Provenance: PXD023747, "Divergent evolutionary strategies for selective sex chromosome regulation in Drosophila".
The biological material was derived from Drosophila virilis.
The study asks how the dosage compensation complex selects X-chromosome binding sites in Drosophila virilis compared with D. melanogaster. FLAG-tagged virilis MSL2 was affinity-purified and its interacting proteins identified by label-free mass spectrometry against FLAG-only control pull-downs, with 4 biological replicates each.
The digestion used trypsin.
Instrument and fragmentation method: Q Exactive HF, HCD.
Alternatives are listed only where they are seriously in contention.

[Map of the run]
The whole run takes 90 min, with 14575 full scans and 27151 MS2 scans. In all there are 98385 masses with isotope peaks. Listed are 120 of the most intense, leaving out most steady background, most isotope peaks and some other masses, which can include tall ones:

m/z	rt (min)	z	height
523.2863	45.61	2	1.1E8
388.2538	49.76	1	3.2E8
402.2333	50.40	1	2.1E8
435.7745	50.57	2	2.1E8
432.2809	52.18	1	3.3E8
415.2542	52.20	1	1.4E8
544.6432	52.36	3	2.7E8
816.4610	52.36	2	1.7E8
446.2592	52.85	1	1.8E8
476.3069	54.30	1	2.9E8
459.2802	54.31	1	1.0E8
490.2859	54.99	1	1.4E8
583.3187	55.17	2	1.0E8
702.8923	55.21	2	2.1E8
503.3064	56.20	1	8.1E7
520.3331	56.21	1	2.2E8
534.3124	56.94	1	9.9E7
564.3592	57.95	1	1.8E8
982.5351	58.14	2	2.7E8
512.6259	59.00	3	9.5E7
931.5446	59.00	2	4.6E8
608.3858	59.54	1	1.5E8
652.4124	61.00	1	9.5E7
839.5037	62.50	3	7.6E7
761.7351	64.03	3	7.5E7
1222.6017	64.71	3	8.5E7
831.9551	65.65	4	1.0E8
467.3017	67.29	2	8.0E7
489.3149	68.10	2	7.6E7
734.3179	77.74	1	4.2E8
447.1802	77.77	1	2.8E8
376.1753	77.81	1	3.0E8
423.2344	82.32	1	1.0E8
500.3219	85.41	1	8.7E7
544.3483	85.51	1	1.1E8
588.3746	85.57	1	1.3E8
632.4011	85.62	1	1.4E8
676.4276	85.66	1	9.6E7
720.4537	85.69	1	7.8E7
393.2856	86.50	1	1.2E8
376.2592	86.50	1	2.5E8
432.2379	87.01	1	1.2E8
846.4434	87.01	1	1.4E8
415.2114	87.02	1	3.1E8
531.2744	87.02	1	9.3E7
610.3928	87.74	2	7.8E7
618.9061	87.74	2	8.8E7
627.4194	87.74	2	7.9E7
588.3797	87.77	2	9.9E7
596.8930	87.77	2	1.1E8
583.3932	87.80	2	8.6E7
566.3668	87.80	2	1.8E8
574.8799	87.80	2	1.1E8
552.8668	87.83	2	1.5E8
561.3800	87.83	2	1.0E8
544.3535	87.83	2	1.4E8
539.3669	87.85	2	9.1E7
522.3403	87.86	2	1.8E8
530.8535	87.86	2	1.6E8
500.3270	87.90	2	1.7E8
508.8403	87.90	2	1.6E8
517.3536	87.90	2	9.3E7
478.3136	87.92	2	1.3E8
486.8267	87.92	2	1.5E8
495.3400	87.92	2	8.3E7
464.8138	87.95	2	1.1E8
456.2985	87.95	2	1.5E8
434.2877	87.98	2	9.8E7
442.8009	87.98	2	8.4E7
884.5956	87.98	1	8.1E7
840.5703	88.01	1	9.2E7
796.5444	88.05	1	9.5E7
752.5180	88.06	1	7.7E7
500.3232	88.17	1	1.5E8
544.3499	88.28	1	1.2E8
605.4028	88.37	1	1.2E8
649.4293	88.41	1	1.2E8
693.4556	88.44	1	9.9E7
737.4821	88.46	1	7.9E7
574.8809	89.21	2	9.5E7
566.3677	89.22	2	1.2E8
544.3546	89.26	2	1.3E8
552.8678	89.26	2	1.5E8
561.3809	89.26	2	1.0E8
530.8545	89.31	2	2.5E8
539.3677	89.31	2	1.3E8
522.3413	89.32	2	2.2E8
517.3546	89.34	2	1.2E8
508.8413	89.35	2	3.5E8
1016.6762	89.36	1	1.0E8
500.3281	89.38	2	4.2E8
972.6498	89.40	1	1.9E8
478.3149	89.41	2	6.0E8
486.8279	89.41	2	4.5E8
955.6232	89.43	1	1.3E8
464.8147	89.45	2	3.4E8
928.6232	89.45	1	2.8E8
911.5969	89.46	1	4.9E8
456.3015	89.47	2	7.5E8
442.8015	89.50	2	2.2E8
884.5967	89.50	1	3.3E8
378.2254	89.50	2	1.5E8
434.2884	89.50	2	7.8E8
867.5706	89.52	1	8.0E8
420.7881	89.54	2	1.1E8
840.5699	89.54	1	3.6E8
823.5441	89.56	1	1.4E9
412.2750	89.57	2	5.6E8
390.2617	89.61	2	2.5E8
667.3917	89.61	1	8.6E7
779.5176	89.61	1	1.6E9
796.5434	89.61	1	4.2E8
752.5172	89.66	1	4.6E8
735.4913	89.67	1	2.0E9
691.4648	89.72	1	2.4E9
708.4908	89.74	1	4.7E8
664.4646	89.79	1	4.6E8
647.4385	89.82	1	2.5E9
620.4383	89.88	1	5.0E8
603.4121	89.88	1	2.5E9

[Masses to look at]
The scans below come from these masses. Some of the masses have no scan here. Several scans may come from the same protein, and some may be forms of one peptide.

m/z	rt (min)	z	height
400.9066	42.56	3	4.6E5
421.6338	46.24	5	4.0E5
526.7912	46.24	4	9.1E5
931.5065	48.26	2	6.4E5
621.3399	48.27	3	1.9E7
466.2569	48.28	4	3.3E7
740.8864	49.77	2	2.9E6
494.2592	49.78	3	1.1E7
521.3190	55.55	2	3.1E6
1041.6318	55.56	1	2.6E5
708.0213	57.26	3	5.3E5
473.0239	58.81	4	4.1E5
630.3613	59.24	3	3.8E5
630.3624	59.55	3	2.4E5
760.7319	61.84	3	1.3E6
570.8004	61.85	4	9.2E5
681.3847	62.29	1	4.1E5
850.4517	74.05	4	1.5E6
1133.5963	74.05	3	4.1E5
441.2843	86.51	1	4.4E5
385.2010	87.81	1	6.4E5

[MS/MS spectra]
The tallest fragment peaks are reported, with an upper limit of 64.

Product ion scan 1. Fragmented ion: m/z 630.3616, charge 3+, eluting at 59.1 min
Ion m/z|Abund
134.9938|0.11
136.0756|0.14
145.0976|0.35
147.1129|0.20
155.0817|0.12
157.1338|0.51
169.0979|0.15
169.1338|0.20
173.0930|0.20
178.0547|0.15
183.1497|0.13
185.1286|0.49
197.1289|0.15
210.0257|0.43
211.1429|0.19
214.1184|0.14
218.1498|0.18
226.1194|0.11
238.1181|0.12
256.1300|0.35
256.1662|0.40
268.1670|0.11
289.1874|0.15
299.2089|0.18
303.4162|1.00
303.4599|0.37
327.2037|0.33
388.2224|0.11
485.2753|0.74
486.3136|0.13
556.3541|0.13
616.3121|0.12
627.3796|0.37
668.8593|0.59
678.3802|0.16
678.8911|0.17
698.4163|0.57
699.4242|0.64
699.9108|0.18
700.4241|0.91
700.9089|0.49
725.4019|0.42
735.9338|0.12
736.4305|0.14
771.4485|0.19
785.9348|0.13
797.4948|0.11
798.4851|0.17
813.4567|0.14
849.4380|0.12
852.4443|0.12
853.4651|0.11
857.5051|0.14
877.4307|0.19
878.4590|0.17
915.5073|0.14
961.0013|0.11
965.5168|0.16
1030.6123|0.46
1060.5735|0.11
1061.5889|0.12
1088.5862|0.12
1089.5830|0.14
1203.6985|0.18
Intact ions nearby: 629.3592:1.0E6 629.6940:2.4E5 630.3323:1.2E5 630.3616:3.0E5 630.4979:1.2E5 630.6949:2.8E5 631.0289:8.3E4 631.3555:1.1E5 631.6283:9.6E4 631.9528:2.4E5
Hits:
1. LAAAILGGVEKIHMPPGSK, probability 0.99
Protein: rRNA 2'-O-methyltransferase fibrillarin (Dvir\GJ21690, B4LL69)
Peak assignments: y5 at 485.2753; y13^2 at 668.8593; a2 at 157.1338; b2 at 185.1286; y14^2 at 725.4019; b3 at 256.1662; b4 at 327.2037; y1 at 147.1129; a4 at 299.2089; int AAA at 214.1184; y6 at 616.3121; y8-NH3 at 849.4380; y4 at 388.2224

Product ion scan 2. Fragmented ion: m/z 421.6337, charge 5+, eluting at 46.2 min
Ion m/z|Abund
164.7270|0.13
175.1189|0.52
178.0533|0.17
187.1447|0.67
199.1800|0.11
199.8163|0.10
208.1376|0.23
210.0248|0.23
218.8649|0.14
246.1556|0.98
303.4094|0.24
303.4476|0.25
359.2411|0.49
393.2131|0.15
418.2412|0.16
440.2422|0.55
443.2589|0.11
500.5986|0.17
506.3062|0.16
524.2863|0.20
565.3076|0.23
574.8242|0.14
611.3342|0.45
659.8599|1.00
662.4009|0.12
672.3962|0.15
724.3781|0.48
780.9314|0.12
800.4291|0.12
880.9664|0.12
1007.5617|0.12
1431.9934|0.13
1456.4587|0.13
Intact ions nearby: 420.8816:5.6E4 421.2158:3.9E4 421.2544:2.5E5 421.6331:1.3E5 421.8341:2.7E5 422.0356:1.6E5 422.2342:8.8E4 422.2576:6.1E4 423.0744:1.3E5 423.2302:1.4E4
Hits:
1. GGKTVTIEPHRHEGVFIAR, probability 0.99
Protein: rRNA 2'-O-methyltransferase fibrillarin (Dvir\GJ21690, B4LL69)
Peak assignments: y11^2 at 659.8599; y2 at 246.1556; y11^3 at 440.2422; y1 at 175.1189; y3 at 359.2411; y12^2 at 724.3781; y10^2 at 611.3342; b14^3 at 500.5986; y4 at 506.3062; y13^2 at 780.9314; y15^2 at 880.9664; y6 at 662.4009; b5 at 443.2589

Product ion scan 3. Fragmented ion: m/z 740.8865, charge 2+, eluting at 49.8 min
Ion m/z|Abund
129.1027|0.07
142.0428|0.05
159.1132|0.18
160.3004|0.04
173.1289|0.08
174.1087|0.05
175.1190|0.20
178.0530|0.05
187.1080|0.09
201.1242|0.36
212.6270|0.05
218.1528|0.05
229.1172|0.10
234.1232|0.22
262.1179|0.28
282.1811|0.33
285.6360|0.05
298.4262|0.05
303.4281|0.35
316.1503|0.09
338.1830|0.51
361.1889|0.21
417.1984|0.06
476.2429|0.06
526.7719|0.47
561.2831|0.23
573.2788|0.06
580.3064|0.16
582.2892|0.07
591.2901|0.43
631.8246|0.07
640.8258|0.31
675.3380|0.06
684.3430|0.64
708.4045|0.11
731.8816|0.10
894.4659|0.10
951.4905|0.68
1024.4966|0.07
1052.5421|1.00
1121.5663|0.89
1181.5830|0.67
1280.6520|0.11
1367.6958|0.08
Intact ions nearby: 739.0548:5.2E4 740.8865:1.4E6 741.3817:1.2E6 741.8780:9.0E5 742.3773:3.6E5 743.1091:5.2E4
Hits:
1. ISVETGGEKIEYR, probability 0.99
Protein: rRNA 2'-O-methyltransferase fibrillarin (Dvir\GJ21690, B4LL69)
Peak assignments: y9 at 1052.5421; y8 at 951.4905; y10 at 1181.5830; y12^2 at 684.3430; y2 at 338.1830; y9^2 at 526.7719; y10^2 at 591.2901; b2 at 201.1242; b3-H2O at 282.1811; y11^2 at 640.8258; y1 at 175.1190; int SV-CO at 159.1132; y4 at 580.3064; y11 at 1280.6520; y5 at 708.4045; y7 at 894.4659; int VE at 229.1172; parent-H2O^2 at 731.8816; int SVE at 316.1503; int SV at 187.1080; a2 at 173.1289; y12 at 1367.6958; y10-H2O^2 at 582.2892; y11-H2O^2 at 631.8246; int SVET at 417.1984; y12-H2O^2 at 675.3380; y8^2 at 476.2429

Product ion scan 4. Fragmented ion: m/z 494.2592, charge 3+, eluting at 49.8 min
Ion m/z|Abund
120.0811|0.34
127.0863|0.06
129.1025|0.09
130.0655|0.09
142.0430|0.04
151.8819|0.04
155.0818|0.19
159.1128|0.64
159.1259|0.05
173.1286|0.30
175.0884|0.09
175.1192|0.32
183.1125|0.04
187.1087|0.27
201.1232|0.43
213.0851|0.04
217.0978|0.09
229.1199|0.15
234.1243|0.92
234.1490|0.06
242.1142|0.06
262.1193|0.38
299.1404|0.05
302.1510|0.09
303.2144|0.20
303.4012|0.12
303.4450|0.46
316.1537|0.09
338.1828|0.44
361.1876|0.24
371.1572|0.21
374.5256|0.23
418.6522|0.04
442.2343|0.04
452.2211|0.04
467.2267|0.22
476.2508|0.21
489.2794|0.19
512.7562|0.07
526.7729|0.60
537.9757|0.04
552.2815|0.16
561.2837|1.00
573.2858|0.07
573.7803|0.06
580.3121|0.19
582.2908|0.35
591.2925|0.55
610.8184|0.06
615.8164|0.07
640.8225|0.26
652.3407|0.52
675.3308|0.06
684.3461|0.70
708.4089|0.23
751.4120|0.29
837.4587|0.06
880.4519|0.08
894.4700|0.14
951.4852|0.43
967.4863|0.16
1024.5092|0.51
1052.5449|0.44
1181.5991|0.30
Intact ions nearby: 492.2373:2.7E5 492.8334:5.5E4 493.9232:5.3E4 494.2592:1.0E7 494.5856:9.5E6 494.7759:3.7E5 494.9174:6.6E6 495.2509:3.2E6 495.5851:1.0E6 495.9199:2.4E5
Same neutral mass as scan 3, at another charge and at about the same time. The peaks in common include that scan's y8, y8^2, y9, y9^2, y10, y10^2, y11^2 and y12^2.
Hits:
1. ISVETGGEKIEYR, probability 0.99
Protein: rRNA 2'-O-methyltransferase fibrillarin (Dvir\GJ21690, B4LL69)
Peak assignments: y12^2 at 684.3461; int SV-CO at 159.1128; y9^2 at 526.7729; y10^2 at 591.2925; y2 at 338.1828; y9 at 1052.5449; y8 at 951.4852; b2 at 201.1232; y10-H2O^2 at 582.2908; y1 at 175.1192; y10 at 1181.5991; a2 at 173.1286; int SV at 187.1087; y11^2 at 640.8225; y5 at 708.4089; y3 at 467.2267; y8^2 at 476.2508; y4 at 580.3121; int VE at 229.1199; y7 at 894.4700; int SVE at 316.1537; y6 at 837.4587; y12-H2O^2 at 675.3308; b2-H2O at 183.1125; b9-H2O^2 at 442.2343
Probably co-isolated: NFVPGSEVYGEKR/3 at m/z 494.58, with b2 at 262.1193; y2 at 303.2144; b3 at 361.1876; y4 at 489.2794; y5 at 652.3407; y6 at 751.4120; y7 at 880.4519; y8 at 967.4863; y9 at 1024.5092

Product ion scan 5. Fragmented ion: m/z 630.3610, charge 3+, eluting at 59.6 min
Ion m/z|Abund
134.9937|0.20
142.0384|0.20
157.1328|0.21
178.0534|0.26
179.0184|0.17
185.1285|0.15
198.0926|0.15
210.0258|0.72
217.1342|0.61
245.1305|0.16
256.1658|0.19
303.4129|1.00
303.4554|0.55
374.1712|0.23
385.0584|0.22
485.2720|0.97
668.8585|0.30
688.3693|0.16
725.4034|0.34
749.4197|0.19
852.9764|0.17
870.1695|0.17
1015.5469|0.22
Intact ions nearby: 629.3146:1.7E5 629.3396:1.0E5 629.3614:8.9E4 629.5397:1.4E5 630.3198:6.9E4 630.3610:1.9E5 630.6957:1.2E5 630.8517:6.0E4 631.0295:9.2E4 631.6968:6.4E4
The same precursor as scan 1 and at about the same time. Recurring here: scan 1's b2, b3, y5, y13^2 and y14^2.
Hits:
1. LAAAILGGVEKIHMPPGSK, probability 0.90
Protein: rRNA 2'-O-methyltransferase fibrillarin (Dvir\GJ21690, B4LL69)
Peak assignments: y5 at 485.2720; y14^2 at 725.4034; y13^2 at 668.8585; a2 at 157.1328; b3 at 256.1658; y17^2 at 852.9764; b2 at 185.1285

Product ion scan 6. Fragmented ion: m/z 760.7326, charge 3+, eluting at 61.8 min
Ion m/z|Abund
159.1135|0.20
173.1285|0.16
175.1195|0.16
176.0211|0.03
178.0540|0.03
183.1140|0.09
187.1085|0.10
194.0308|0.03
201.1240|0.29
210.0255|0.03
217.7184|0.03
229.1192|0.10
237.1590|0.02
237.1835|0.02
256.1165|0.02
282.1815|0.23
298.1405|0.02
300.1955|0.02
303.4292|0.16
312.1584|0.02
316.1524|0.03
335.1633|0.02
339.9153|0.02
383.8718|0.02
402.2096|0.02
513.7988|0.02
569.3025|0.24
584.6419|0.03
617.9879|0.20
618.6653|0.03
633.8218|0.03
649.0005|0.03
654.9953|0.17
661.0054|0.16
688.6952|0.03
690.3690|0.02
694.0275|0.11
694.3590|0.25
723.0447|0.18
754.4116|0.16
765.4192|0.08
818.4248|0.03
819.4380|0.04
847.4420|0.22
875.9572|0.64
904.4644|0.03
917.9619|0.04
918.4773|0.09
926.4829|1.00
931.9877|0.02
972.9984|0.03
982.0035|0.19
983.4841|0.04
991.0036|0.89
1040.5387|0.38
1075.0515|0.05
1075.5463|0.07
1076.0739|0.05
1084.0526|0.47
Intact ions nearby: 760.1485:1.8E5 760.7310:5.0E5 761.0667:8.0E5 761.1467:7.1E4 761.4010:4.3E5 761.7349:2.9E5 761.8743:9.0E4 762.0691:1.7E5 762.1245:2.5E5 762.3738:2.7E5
Compared with scan 3, this peptide measures about 799.42 Da heavier. Shared peaks include that scan's b2 and y1. Moved by the same mass, divided by the ion's charge: that scan's y8^2 to 875.9572 (y14^2 here), y9^2 to 926.4829 (y15^2 here), y10^2 to 991.0036 (y16^2 here), y11^2 to 1040.5387 (y17^2 here), y12^2 to 1084.0526 (y18^2 here).
Hits:
1. ISVETGGEKIEYRVWNPFR, probability 0.99
Protein: rRNA 2'-O-methyltransferase fibrillarin (Dvir\GJ21690, B4LL69)
Peak assignments: y15^2 at 926.4829; y16^2 at 991.0036; y14^2 at 875.9572; y18^2 at 1084.0526; y17^2 at 1040.5387; b2 at 201.1240; y17^3 13C at 694.3590; y8^2 at 569.3025; b3-H2O at 282.1815; y13^2 at 847.4420; int SV-CO at 159.1135; y16-H2O^2 at 982.0035; y16^3 at 661.0054; y11^2 at 754.4116; y1 at 175.1195; a2 at 173.1285; y17^3 at 694.0275; int SV at 187.1085; int VE at 229.1192; b2-H2O at 183.1140; y18-NH3^2 at 1075.5463; y18-H2O^2 at 1075.0515; y15-NH3^2 at 917.9619; int SVE at 316.1524; y6 at 818.4248; y9^2 at 633.8218; y10^2 at 690.3690; y3-NH3 at 402.2096; int SVE-H2O at 298.1405; b3 at 300.1955

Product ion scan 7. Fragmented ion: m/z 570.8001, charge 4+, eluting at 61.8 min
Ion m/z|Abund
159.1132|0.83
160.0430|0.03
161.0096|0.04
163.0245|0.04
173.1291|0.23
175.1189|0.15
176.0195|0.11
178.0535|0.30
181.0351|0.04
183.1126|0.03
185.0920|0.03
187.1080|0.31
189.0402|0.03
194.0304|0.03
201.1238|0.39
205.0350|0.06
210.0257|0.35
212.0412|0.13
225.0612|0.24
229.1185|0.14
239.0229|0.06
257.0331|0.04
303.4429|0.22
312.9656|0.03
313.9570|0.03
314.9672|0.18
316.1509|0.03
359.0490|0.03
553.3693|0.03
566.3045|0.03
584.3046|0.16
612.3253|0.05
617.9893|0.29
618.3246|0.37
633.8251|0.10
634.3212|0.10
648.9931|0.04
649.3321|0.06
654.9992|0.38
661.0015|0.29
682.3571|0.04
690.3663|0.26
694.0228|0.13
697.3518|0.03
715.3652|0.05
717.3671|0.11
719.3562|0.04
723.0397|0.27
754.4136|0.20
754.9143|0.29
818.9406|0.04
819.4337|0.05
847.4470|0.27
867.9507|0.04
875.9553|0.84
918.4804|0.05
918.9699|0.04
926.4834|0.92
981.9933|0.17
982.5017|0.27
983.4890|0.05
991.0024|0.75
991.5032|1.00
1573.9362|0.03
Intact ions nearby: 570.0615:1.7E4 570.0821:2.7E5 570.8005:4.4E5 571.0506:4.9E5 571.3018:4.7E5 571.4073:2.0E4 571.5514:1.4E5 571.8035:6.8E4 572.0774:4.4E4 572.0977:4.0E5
Same neutral mass as scan 6, at another charge and at about the same time. Recurring here: that scan's y10^2, y11^2, y13^2, y14^2, y15^2, y16^2, y16^3 and y17^3.
Hits:
1. ISVETGGEKIEYRVWNPFR, probability 0.99
Protein: rRNA 2'-O-methyltransferase fibrillarin (Dvir\GJ21690, B4LL69)
Peak assignments: y16^2 13C at 991.5032; y15^2 at 926.4834; y14^2 at 875.9553; int SV-CO at 159.1132; y16^2 at 991.0024; b2 at 201.1238; y15^3 13C at 618.3246; int SV at 187.1080; y15^3 at 617.9893; y16^3 at 661.0015; y11^2 13C at 754.9143; y16-NH3^2 at 982.5017; y13^2 at 847.4470; y18^3 at 723.0397; y10^2 at 690.3663; a2 at 173.1291; y11^2 at 754.4136; y16-H2O^2 at 981.9933; y14^3 at 584.3046; y1 at 175.1189; int VE at 229.1185; y17^3 at 694.0228; y9^2 13C at 634.3212; y9^2 at 633.8251; y12^2 at 818.9406; y5 at 719.3562; b2-H2O at 183.1126; int SVE at 316.1509; parent-H2O^4 at 566.3045

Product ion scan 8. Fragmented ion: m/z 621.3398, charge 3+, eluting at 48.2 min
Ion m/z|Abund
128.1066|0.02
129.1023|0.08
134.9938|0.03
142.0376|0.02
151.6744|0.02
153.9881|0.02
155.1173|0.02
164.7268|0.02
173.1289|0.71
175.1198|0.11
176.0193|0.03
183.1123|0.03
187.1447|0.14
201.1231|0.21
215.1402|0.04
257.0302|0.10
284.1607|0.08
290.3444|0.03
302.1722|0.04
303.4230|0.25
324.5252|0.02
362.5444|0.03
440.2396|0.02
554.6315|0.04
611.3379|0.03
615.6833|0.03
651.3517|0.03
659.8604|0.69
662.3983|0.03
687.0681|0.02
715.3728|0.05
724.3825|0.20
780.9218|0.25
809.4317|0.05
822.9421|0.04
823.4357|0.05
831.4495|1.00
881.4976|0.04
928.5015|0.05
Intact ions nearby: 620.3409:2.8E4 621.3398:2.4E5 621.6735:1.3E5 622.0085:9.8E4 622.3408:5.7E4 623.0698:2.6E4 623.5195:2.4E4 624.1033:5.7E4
Against scan 2, this peptide measures about 242.13 Da lighter. Shared peaks include scan 2's y1, y6, y10^2, y11^2, y12^2 and y13^2. Moved by the same mass: that scan's b5 to 201.1231 (b2 here).
Hits:
1. TVTIEPHRHEGVFIAR, probability 0.99
Protein: rRNA 2'-O-methyltransferase fibrillarin (Dvir\GJ21690, B4LL69)
Peak assignments: y14^2 at 831.4495; a2 at 173.1289; y11^2 at 659.8604; y13^2 at 780.9218; b2 at 201.1231; y12^2 at 724.3825; int TI-CO at 187.1447; y1 at 175.1198; b3-H2O at 284.1607; y12-H2O^2 at 715.3728; y8 at 928.5015; b3 at 302.1722; y14-NH3^2 at 822.9421; int TI at 215.1402; y14^3 at 554.6315; y6 at 662.3983; y10^2 at 611.3379; b2-H2O at 183.1123; y11-NH3^2 at 651.3517

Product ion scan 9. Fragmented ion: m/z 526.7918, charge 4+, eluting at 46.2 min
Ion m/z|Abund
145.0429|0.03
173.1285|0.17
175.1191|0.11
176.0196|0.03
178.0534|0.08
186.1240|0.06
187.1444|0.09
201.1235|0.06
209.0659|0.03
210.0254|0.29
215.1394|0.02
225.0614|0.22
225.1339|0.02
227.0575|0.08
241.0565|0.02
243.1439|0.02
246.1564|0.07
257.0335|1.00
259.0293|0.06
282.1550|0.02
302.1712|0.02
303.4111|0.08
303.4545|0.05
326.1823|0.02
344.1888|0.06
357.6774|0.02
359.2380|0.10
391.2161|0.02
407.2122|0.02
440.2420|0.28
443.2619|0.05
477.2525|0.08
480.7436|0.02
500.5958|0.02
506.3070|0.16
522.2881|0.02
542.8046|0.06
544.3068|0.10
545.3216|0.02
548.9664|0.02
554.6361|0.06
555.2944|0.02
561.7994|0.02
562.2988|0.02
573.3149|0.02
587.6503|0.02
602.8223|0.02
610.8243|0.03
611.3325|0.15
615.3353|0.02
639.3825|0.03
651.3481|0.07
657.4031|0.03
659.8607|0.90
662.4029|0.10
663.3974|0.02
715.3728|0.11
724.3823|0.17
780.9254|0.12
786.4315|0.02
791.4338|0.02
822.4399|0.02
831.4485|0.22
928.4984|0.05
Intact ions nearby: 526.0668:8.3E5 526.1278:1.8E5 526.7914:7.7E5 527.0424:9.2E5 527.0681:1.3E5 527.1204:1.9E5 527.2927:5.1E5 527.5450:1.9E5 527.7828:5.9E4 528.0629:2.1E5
Same neutral mass as scan 2, in a different charge state and at about the same time. Shared peaks include scan 2's y3, y4, y6, y10^2, y11^2, y11^3, y12^2 and y13^2.
Hits:
1. GGKTVTIEPHRHEGVFIAR, probability 0.99
Protein: rRNA 2'-O-methyltransferase fibrillarin (Dvir\GJ21690, B4LL69)
Peak assignments: y11^2 at 659.8607; y11^3 at 440.2420; y14^2 at 831.4485; y12^2 at 724.3823; int TV-CO at 173.1285; y4 at 506.3070; y10^2 at 611.3325; y13^2 at 780.9254; y12-H2O^2 at 715.3728; y1 at 175.1191; b6 at 544.3068; y6 at 662.4029; y3 at 359.2380; int TI-CO at 187.1444; y2 at 246.1564; y11-NH3^2 at 651.3481; y9^2 at 542.8046; y14^3 at 554.6361; b4 at 344.1888; int TV at 201.1235; int GK at 186.1240; y8 at 928.4984; b5 at 443.2619; b7-H2O at 639.3825; b7 at 657.4031; int TI at 215.1394; y7 at 791.4338; parent-H2O^4 at 522.2881; y10-NH3^2 at 602.8223; b4-H2O at 326.1823; y14-H2O^2 at 822.4399; b3 at 243.1439; b8 at 786.4315; b3-H2O at 225.1339; int TVT at 302.1712; y15^3 at 587.6503; b14^3 at 500.5958

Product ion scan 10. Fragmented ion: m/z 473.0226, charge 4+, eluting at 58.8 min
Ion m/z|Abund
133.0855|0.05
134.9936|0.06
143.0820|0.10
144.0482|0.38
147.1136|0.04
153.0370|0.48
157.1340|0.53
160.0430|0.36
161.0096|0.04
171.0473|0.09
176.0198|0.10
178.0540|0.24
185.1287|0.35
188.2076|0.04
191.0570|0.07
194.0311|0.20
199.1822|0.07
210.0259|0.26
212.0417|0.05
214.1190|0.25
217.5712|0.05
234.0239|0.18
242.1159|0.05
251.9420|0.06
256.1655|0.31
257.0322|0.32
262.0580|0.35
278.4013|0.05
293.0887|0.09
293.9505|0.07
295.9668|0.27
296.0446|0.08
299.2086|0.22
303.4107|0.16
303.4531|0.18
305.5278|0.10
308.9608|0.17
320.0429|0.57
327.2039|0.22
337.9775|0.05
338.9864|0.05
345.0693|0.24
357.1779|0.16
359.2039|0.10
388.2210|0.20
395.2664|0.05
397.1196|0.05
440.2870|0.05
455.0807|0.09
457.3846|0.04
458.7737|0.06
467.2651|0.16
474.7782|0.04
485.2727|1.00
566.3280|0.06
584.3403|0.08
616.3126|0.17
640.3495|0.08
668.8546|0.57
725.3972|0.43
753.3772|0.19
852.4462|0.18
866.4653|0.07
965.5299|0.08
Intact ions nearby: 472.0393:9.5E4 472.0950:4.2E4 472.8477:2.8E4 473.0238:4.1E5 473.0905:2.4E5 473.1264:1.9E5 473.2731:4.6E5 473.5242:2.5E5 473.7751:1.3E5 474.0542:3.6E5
Same neutral mass as scan 5, at another charge. Recurring here: that scan's b2, b3, y5, y13^2 and y14^2.
Hits:
1. LAAAILGGVEKIHMPPGSK, probability 0.99
Protein: rRNA 2'-O-methyltransferase fibrillarin (Dvir\GJ21690, B4LL69)
Peak assignments: y5 at 485.2727; y13^2 at 668.8546; a2 at 157.1340; y14^2 at 725.3972; b2 at 185.1287; b3 at 256.1655; int AAA at 214.1190; a4 at 299.2086; b4 at 327.2039; y4 at 388.2210; y7 at 753.3772; y6 at 616.3126; y5-H2O at 467.2651; y12^2 at 640.3495; y8 at 866.4653; b5 at 440.2870; int PGS at 242.1159; y1 at 147.1136

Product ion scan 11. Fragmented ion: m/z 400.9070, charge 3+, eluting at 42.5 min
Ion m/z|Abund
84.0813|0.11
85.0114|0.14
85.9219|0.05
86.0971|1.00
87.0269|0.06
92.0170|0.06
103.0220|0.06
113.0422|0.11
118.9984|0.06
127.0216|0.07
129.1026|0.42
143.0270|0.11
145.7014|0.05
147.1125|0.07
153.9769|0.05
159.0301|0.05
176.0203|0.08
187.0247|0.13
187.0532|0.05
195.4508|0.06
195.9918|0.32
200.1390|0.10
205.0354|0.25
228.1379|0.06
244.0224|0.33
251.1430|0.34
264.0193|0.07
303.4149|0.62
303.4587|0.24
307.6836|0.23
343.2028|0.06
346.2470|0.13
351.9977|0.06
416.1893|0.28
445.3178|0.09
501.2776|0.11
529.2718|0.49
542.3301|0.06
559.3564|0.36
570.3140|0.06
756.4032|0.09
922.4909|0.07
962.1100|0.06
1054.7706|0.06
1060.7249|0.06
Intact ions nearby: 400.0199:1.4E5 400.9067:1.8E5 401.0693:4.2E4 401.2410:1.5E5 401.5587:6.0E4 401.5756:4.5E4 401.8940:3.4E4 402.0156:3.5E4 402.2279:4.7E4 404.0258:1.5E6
Hits:
1. SGRDLINVAKK, probability 0.99
Protein: rRNA 2'-O-methyltransferase fibrillarin (Dvir\GJ21690, B4LL69)
Peak assignments: immonium L/I at 86.0971; b5 at 529.2718; y1-H2O at 129.1026; y5 at 559.3564; b4 at 416.1893; y3 at 346.2470; a5 at 501.2776; immonium K-NH3 at 84.0813; y4 at 445.3178; b7 at 756.4032; y1 at 147.1125; y5-NH3 at 542.3301

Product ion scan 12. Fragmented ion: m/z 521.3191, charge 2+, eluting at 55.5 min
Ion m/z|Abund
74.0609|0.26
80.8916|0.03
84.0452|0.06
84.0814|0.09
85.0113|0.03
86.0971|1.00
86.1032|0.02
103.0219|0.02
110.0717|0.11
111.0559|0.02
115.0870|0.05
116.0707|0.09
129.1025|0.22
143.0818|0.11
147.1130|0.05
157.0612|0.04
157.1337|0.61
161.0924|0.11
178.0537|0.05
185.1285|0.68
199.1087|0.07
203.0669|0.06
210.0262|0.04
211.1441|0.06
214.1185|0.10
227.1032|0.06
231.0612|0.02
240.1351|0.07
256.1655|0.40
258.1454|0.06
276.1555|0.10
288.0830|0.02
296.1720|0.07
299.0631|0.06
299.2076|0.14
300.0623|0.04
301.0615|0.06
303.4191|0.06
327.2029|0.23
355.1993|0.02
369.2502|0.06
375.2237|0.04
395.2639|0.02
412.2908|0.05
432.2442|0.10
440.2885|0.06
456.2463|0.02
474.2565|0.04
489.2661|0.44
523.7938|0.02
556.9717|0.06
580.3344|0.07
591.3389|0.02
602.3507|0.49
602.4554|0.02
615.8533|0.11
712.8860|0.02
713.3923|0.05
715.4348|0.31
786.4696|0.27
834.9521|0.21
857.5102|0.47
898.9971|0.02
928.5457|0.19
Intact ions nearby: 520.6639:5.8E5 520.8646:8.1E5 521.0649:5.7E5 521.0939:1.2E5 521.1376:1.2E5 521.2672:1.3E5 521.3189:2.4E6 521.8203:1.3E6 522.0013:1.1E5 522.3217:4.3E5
Relative to scan 10, the neutral mass is about 847.44 Da lighter. The peaks in common include scan 10's b2, b3, b4, b5 and y1.
Hits:
1. LAAAILGGVEK, probability 0.99
Protein: rRNA 2'-O-methyltransferase fibrillarin (Dvir\GJ21690, B4LL69)
Peak assignments: immonium L/I at 86.0971; b2 at 185.1285; a2 at 157.1337; y6 at 602.3507; y9 at 857.5102; y5 at 489.2661; b3 at 256.1655; y7 at 715.4348; y8 at 786.4696; b4 at 327.2029; y1-H2O at 129.1025; y10 at 928.5457; a4 at 299.2076; int AA at 143.0818; y4 at 432.2442; int AAA at 214.1185; y2 at 276.1555; immonium K-NH3 at 84.0814; int AAIL at 369.2502; immonium E-H2O at 84.0452; b5 at 440.2885; y2-H2O at 258.1454; int AA-CO at 115.0870; a5 at 412.2908; y1 at 147.1130; y3 at 375.2237

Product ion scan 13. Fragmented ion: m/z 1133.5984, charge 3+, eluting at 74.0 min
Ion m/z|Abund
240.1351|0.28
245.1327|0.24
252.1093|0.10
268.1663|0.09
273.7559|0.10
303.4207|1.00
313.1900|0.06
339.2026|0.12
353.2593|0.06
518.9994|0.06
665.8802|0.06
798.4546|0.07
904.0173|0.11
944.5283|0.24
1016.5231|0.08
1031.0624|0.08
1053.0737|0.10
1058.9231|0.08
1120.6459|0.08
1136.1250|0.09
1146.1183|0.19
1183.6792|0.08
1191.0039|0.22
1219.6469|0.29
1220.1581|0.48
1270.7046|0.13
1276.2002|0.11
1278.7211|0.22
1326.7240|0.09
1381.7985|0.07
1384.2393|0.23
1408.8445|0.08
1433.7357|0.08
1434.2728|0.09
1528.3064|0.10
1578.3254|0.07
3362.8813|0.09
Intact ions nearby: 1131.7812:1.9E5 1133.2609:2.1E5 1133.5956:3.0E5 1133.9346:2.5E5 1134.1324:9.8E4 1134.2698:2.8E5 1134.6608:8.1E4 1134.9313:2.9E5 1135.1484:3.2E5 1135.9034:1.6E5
Hits:
1. MLVGMVDTIFADVAQPDQGRIVALNAQHFLK as its M+1 isotope, probability 0.90
Protein: rRNA 2'-O-methyltransferase fibrillarin (Dvir\GJ21690, B4LL69)
Peak assignments: y22^2 13C at 1220.1581; y22^2 at 1219.6469; b2 at 245.1327; y25^2 at 1384.2393; y21^2 at 1146.1183; y23^2 at 1276.2002; y16^2 at 904.0173; y19^2 at 1053.0737; y24^2 at 1326.7240

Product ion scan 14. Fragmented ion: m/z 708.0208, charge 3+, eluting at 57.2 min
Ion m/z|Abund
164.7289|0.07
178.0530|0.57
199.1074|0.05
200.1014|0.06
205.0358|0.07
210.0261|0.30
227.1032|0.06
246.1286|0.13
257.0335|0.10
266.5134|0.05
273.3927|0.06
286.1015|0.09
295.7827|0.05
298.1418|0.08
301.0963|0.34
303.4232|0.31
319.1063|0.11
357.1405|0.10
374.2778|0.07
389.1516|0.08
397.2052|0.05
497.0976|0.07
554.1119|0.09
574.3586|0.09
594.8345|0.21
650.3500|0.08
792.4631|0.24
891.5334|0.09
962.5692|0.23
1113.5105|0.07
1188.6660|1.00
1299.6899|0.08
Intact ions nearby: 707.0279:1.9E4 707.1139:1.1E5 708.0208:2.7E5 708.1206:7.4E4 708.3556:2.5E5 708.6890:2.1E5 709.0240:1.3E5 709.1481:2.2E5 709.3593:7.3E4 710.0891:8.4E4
Hits:
1. ASC(+57.02)IDSTAQPEAVFAAEVKK, probability 0.90
Protein: rRNA 2'-O-methyltransferase fibrillarin (Dvir\GJ21690, B4LL69)
Peak assignments: y11 at 1188.6660; b3-H2O at 301.0963; y7 at 792.4631; y9 at 962.5692; y11^2 at 594.8345; b3 at 319.1063; y5 at 574.3586; y8 at 891.5334; y12-NH3^2 at 650.3500; y12-NH3 at 1299.6899; int PEA at 298.1418; int C(+57.02)ID at 389.1516; y3 at 374.2778; int AQ at 200.1014; int PE at 227.1032; int PE-CO at 199.1074

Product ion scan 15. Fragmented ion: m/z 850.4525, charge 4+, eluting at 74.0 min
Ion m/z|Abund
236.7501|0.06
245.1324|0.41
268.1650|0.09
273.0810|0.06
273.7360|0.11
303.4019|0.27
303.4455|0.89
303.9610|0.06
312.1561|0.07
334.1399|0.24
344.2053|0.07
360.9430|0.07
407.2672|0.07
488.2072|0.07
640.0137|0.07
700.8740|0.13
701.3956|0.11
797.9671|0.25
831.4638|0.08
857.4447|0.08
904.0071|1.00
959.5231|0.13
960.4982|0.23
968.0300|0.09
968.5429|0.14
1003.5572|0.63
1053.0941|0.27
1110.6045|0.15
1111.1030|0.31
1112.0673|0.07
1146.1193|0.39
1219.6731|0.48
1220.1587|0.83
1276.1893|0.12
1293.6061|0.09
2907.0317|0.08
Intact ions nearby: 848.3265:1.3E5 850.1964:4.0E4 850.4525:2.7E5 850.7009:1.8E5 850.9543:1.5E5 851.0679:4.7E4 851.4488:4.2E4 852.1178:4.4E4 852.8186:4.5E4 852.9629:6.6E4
Hits:
1. MLVGMVDTIFADVAQPDQGRIVALNAQHFLK as its M+1 isotope, probability 0.90
Protein: rRNA 2'-O-methyltransferase fibrillarin (Dvir\GJ21690, B4LL69)
Peak assignments: y16^2 at 904.0071; y18^2 at 1003.5572; y22^2 at 1219.6731; b2 at 245.1324; y21^2 at 1146.1193; y20^2 13C at 1111.1030; y19^2 at 1053.0941; y14^2 at 797.9671; int FAD at 334.1399; b9 at 960.4982; y20^2 at 1110.6045; y17-NH3^2 at 959.5231; y23^2 at 1276.1893; b12 at 1293.6061; y17^2 at 968.0300; y3 at 407.2672; b3 at 344.2053

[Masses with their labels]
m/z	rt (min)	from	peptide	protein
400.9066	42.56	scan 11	SGRDLINVAKK	rRNA 2'-O-methyltransferase fibrillarin (B4LL69)
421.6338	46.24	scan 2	GGKTVTIEPHRHEGVFIAR	rRNA 2'-O-methyltransferase fibrillarin (B4LL69)
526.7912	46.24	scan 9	GGKTVTIEPHRHEGVFIAR	rRNA 2'-O-methyltransferase fibrillarin (B4LL69)
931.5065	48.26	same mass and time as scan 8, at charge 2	TVTIEPHRHEGVFIAR	rRNA 2'-O-methyltransferase fibrillarin (B4LL69)
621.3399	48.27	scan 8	TVTIEPHRHEGVFIAR	rRNA 2'-O-methyltransferase fibrillarin (B4LL69)
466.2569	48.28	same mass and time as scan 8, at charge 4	TVTIEPHRHEGVFIAR	rRNA 2'-O-methyltransferase fibrillarin (B4LL69)
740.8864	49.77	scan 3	ISVETGGEKIEYR	rRNA 2'-O-methyltransferase fibrillarin (B4LL69)
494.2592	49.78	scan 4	ISVETGGEKIEYR	rRNA 2'-O-methyltransferase fibrillarin (B4LL69)
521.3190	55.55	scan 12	LAAAILGGVEK	rRNA 2'-O-methyltransferase fibrillarin (B4LL69)
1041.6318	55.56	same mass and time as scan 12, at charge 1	LAAAILGGVEK	rRNA 2'-O-methyltransferase fibrillarin (B4LL69)
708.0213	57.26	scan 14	ASC(+57.02)IDSTAQPEAVFAAEVKK	rRNA 2'-O-methyltransferase fibrillarin (B4LL69)
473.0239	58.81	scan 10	LAAAILGGVEKIHMPPGSK	rRNA 2'-O-methyltransferase fibrillarin (B4LL69)
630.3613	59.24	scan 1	LAAAILGGVEKIHMPPGSK	rRNA 2'-O-methyltransferase fibrillarin (B4LL69)
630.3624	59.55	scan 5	LAAAILGGVEKIHMPPGSK	rRNA 2'-O-methyltransferase fibrillarin (B4LL69)
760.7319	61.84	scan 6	ISVETGGEKIEYRVWNPFR	rRNA 2'-O-methyltransferase fibrillarin (B4LL69)
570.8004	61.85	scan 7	ISVETGGEKIEYRVWNPFR	rRNA 2'-O-methyltransferase fibrillarin (B4LL69)
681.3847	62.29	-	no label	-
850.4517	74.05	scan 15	MLVGMVDTIFADVAQPDQGRIVALNAQHFLK as its M+1 isotope	rRNA 2'-O-methyltransferase fibrillarin (B4LL69)
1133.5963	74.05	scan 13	MLVGMVDTIFADVAQPDQGRIVALNAQHFLK as its M+1 isotope	rRNA 2'-O-methyltransferase fibrillarin (B4LL69)
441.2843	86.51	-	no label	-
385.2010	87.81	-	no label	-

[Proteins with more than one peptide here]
- Scans 1, 2, 3, 4, 5, 6, 7, 8, 9, 10, 11, 12, 13, 14 and 15: 9 peptides of rRNA 2'-O-methyltransferase fibrillarin (Dvir\GJ21690, B4LL69). These scans cover residues 98-116, 139-157, 160-178, 212-222, 241-271 and 282-301 of its 335 residues.